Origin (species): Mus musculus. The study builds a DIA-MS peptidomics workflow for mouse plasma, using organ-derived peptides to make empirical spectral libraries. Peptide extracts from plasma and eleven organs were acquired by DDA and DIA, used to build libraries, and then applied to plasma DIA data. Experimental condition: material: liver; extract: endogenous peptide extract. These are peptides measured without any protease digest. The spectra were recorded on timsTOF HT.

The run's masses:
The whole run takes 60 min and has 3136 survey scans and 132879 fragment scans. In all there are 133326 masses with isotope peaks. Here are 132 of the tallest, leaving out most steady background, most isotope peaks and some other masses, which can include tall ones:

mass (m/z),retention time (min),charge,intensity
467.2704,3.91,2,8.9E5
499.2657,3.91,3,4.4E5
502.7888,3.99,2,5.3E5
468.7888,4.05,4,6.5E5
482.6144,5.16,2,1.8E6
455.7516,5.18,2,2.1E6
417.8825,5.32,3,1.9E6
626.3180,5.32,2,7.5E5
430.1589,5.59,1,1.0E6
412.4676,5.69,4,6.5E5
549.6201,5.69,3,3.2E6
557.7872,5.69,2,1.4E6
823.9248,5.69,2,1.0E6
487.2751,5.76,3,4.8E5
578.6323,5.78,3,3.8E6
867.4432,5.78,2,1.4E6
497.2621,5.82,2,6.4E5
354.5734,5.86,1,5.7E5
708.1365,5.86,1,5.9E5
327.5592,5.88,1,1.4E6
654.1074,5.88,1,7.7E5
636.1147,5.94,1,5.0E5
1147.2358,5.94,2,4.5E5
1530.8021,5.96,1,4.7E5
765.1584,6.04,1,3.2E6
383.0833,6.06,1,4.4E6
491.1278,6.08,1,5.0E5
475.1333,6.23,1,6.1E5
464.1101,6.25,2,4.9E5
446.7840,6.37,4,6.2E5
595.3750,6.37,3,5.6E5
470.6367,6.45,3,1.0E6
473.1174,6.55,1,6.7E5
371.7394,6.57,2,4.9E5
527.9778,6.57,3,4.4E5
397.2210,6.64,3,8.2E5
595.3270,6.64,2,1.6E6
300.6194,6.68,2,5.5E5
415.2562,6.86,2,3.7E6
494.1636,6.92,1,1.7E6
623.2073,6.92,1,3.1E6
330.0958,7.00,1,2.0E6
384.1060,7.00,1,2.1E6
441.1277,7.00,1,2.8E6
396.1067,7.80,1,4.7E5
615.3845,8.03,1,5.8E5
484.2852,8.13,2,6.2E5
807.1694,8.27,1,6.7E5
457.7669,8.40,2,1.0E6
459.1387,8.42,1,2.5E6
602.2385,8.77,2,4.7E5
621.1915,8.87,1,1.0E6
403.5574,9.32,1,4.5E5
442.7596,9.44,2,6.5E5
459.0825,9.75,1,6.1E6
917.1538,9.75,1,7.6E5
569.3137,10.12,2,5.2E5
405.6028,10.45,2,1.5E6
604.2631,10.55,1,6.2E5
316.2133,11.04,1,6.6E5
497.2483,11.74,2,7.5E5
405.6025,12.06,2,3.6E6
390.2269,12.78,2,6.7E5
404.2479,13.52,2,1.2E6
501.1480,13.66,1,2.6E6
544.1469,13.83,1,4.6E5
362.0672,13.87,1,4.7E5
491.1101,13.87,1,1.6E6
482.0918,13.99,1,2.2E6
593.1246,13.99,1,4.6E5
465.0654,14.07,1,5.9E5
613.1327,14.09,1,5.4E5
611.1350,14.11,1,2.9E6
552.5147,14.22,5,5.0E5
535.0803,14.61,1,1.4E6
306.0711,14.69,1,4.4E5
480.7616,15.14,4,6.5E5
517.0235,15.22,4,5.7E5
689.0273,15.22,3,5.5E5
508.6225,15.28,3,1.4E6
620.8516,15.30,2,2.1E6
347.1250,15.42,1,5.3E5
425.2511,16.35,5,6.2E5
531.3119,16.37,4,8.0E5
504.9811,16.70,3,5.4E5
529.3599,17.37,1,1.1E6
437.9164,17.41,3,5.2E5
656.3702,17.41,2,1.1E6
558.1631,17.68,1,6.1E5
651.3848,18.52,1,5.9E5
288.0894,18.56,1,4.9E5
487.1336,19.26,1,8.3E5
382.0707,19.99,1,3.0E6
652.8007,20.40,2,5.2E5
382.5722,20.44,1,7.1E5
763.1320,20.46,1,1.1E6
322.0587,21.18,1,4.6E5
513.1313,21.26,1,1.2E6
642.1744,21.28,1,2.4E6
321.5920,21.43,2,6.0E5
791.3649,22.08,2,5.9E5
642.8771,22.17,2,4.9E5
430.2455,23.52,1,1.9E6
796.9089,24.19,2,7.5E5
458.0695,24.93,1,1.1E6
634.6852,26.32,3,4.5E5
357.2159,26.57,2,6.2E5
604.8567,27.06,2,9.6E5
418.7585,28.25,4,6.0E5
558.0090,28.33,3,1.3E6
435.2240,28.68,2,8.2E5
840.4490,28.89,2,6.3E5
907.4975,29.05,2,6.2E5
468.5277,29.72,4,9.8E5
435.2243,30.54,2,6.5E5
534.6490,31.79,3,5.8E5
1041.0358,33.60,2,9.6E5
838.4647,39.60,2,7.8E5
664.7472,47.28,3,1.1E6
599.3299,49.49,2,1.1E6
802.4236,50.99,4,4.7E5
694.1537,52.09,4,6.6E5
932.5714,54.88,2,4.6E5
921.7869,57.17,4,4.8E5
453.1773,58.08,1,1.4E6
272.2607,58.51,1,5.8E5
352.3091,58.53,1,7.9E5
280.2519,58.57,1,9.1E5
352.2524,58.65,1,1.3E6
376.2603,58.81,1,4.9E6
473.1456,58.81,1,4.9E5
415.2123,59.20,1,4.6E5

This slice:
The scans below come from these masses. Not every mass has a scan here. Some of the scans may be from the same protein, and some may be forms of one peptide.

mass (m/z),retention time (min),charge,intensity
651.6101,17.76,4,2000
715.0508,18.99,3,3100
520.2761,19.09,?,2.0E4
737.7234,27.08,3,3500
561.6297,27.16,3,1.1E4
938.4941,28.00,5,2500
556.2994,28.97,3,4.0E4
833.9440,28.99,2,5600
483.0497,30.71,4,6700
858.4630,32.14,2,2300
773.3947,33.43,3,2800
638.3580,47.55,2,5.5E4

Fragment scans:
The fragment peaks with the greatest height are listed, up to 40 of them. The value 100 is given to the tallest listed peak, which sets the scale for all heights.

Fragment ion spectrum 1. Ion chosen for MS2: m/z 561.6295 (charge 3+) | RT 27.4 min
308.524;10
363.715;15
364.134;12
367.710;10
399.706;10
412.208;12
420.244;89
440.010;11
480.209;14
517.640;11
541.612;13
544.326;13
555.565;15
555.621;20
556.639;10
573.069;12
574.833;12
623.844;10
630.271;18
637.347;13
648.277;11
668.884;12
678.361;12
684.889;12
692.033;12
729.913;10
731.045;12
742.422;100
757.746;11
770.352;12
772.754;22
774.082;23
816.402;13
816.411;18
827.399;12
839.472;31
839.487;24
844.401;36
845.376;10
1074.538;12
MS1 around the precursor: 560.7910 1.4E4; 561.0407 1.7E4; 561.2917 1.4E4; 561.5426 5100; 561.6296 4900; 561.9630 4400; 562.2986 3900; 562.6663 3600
Potential peptides:
1. EKWM(+15.99)GPVPPTANARL [high]
From: Glutathione S-transferase kappa 1 (Gstk1, Q9DCM2)
Fragment matches: y7 742.42, y8 2+ 420.24, b7 844.40, y8 839.47, parent-H2O 3+ 555.62, b5-H2O 630.27, a7 816.41, y5 544.33, b5 648.28

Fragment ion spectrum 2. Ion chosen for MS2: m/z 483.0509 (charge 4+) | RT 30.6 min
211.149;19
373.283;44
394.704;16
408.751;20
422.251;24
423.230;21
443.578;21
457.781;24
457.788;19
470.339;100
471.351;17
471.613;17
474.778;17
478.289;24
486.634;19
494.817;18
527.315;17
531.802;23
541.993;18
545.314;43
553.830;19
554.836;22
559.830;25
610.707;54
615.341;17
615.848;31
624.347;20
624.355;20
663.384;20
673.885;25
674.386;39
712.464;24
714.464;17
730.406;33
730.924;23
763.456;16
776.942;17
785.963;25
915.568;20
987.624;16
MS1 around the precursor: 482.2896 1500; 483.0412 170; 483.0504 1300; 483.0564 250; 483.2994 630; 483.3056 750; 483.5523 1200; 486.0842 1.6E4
Potential peptides:
1. VPRKGQYIFKEIPLLK [high]
From: Glutathione S-transferase kappa 1 (Gstk1, Q9DCM2)
Fragment matches: y4 470.34, y15 3+ 610.71, y3 373.28, b9 2+ 545.31, b11 2+ isotope 674.39, int(PRKGQY) 730.41, b11 2+ 673.89, y6 712.46, y15 2+ 915.57, y8 987.62

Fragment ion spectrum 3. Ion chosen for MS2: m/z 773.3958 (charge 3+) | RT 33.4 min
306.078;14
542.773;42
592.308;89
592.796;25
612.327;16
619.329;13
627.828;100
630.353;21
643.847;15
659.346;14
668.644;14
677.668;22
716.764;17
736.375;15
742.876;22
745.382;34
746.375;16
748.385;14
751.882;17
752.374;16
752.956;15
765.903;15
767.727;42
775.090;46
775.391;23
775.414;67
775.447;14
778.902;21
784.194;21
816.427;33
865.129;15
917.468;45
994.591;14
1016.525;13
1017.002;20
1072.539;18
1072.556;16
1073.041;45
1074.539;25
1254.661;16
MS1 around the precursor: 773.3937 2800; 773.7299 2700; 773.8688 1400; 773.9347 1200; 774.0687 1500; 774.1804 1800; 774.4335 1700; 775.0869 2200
Potential peptides:
1. NAEGARTTPSVVAFTADGERLVG [high]
From: Stress-70 protein, mitochondrial (Hspa9, P38647)
Fragment matches: b13 2+ 627.83, b12 2+ 592.31, b21 2+ isotope 1073.04, y9 917.47, b11 2+ 542.77, parent-NH3 3+ 767.73, y7 745.38, y8 816.43, b15-H2O 2+ 742.88, y6 630.35, b21 2+ 1072.54, b15 2+ 751.88

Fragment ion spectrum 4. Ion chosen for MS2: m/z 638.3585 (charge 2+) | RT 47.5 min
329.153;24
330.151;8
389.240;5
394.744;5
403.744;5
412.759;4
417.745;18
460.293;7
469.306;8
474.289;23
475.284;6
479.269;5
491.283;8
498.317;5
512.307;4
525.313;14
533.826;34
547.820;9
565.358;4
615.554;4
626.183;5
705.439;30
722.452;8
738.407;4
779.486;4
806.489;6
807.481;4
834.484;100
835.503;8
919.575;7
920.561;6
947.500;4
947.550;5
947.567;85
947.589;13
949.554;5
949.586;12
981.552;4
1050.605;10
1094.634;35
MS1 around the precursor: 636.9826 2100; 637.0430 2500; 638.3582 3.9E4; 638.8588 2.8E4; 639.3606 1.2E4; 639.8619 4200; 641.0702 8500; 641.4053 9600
Potential peptides:
1. GPAPRILELFY [very high]
From: Glutathione S-transferase kappa 1 (Gstk1, Q9DCM2)
Fragment matches: b8 834.48, b9 947.57, b10 1094.63, b7 705.44, y2 329.15, b9 2+ 474.29, b8 2+ 417.75, y8 1050.61, b10 2+ 547.82, int(PRILEL) 722.45, a9 919.58, a8 806.49, b5 479.27

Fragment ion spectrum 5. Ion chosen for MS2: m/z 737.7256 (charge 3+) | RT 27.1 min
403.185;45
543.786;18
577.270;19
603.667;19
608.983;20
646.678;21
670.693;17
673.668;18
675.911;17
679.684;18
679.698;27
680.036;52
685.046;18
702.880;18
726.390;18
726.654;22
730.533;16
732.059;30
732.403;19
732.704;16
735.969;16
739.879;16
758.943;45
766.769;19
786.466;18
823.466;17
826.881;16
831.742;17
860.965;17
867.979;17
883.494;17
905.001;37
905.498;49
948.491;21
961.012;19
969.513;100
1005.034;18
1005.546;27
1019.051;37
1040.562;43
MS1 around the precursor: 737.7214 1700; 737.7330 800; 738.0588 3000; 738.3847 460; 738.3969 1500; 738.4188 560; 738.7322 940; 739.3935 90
Potential peptides:
1. SSVEYEPKEKTFDKILIAN [high]
From: Propionyl-CoA carboxylase alpha chain, mitochondrial (Pcca, Q91ZA3)
Fragment matches: y16 2+ 969.51, y15 2+ isotope 905.50, y13 2+ 758.94, b4 403.19, y17 2+ 1019.05, y15 2+ 905.00, parent-NH3 3+ 732.06, y16 3+ 646.68, y16-NH3 2+ 961.01, y7 786.47, y14 2+ 823.47

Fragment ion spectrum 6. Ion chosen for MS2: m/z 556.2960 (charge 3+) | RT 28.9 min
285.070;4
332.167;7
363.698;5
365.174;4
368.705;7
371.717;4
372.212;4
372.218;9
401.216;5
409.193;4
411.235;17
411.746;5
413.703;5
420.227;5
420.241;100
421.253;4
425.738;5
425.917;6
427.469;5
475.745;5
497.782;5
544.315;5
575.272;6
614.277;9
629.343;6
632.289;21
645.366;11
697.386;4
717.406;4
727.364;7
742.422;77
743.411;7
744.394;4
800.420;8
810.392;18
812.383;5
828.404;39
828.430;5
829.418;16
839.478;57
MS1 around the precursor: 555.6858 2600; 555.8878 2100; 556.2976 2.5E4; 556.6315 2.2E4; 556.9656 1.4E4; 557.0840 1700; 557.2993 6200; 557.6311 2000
Compared with scan 1, this peptide measures about 16.00 Da lighter. The peaks in common include scan 1's y5, y7, y8 and y8 2+. Moved by the same mass: that scan's b5 to 632.29, b7 to 828.40.
Potential peptides:
1. EKWMGPVPPTANARL [very high]
From: Glutathione S-transferase kappa 1 (Gstk1, Q9DCM2)
Fragment matches: y8 2+ 420.24, y7 742.42, y8 839.48, b7 828.40, b5 632.29, b7-H2O 810.39, y8-H2O 2+ 411.24, y6 645.37, b5-H2O 614.28, a7 800.42, b4 575.27, y5 544.32, b6 2+ 365.17, y7 2+ 371.72

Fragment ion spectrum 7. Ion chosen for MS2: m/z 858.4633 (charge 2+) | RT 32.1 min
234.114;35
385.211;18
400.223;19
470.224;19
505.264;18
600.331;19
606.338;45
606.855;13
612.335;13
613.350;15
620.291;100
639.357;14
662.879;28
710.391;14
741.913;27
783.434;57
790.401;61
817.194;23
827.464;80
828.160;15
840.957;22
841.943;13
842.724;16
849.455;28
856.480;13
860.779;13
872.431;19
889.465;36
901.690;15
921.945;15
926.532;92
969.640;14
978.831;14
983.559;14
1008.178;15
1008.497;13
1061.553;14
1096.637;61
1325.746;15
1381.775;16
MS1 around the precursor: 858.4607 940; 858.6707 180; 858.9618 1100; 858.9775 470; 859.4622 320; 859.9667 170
Potential peptides:
1. ASEAIKGAVVGIDLGTTN [very high]
From: Stress-70 protein, mitochondrial (Hspa9, P38647)
Fragment matches: y6 620.29, b10 926.53, b9 827.46, y8 790.40, b12 1096.64, b17-H2O 2+ 783.43, b13 2+ 606.34, y9 889.47, b14 2+ 662.88, parent-H2O 2+ 849.46, b16 2+ 741.91, b6 600.33, y9-NH3 872.43, y5 505.26, int(VGID) 385.21, b15 1381.78, b8-H2O 710.39, b11 983.56

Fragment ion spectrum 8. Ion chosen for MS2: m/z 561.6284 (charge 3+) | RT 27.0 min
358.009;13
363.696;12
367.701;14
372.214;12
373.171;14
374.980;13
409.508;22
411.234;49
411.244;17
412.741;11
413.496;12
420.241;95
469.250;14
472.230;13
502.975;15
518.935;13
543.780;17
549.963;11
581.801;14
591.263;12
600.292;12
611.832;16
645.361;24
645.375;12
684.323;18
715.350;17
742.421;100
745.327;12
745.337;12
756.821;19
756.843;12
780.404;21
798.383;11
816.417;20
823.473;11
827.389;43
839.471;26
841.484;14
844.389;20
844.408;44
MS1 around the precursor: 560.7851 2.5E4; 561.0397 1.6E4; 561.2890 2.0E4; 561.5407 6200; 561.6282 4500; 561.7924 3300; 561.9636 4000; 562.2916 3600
Same precursor as scan 1 and at about the same time. Shared peaks include that scan's b7, y7, y8 and y8 2+.
Potential peptides:
1. EKWM(+15.99)GPVPPTANARL [high]
From: Glutathione S-transferase kappa 1 (Gstk1, Q9DCM2)
Fragment matches: y7 742.42, y8 2+ 420.24, y8-H2O 2+ 411.23, b7 844.41, b7-NH3 827.39, y8 839.47, b7-CH4SO 780.40, b6 2+ 373.17, b6 745.34, b4 591.26, y6 645.38

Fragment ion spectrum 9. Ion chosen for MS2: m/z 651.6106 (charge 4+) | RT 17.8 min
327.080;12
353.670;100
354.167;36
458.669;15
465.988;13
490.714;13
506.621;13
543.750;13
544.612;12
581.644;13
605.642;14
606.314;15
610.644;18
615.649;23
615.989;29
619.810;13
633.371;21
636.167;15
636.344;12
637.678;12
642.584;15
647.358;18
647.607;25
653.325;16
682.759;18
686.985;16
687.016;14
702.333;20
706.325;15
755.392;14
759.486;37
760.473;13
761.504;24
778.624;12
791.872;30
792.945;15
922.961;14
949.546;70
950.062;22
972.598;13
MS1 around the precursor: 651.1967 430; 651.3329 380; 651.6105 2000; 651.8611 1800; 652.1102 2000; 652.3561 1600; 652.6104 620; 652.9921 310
Potential peptides:
1. RRYDDPEVQKDTKNVPFKIVR [low]
From: Stress-70 protein, mitochondrial (Hspa9, P38647), if the peptide is right
Fragment matches: b5 2+ 353.67, y16 2+ 949.55, y6 759.49, b15 3+ isotope 615.99, parent-NH3 4+ isotope 647.61, b15 3+ 615.65, y16 3+ 633.37, parent-NH3 4+ 647.36, b5 706.33, b15 2+ 922.96, y8 972.60, b13 3+ 544.61

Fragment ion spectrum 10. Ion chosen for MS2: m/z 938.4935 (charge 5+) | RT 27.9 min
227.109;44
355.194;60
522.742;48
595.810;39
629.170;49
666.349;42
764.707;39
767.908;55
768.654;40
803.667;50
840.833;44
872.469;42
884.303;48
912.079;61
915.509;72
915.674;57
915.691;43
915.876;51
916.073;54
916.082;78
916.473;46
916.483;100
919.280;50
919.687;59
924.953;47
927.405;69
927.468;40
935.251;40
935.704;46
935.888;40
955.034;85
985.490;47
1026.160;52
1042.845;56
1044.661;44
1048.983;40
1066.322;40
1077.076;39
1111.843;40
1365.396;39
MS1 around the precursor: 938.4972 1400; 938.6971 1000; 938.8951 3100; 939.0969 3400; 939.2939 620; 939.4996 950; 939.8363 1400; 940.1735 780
Potential peptides: not identified

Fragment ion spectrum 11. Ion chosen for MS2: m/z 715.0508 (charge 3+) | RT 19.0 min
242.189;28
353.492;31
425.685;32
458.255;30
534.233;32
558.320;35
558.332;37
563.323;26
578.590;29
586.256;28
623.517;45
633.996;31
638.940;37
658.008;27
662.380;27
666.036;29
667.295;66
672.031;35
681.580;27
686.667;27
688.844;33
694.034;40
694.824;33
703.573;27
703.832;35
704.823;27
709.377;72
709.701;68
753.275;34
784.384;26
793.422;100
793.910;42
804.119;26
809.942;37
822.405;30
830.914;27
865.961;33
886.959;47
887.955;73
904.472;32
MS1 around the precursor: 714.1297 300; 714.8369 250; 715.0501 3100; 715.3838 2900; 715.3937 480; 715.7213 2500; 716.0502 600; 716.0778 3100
Potential peptides:
1. (+42.01)-SLKIQTSNVTNKNDPKSIN [low]
From: RNA-binding protein Raly (Raly, Q64012), if the peptide is right
Fragment matches: b14 2+ 793.42, parent-NH3 3+ 709.38, y16 2+ 886.96, y5 558.32, y18 3+ 672.03, y8 2+ 458.26

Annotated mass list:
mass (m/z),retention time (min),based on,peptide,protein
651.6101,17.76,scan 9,RRYDDPEVQKDTKNVPFKIVR (uncertain),"Hspa9, if the peptide is right"
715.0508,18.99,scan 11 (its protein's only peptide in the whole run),(+42.01)-SLKIQTSNVTNKNDPKSIN (uncertain),"Raly, if the peptide is right (rests on one peptide)"
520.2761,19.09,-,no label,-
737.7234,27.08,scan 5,SSVEYEPKEKTFDKILIAN,Pcca
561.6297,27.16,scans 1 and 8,EKWM(+15.99)GPVPPTANARL,Gstk1
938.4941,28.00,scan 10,no label,-
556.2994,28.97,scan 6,EKWMGPVPPTANARL,Gstk1
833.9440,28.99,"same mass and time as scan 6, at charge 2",EKWMGPVPPTANARL,Gstk1
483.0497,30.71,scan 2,VPRKGQYIFKEIPLLK,Gstk1
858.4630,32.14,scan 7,ASEAIKGAVVGIDLGTTN,Hspa9
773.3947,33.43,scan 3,NAEGARTTPSVVAFTADGERLVG,Hspa9
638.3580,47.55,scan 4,GPAPRILELFY,Gstk1

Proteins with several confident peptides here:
- Scans 1, 2, 4, 6 and 8: 3 peptides of Glutathione S-transferase kappa 1 (Gstk1, Q9DCM2). These scans cover residues 2-12, 59-74 and 212-226 of its 226 residues.
- Scans 3 and 7: 2 peptides of Stress-70 protein, mitochondrial (Hspa9, P38647). These scans cover residues 47-64 and 80-102 of its 679 residues. Scan 9 may belong here too.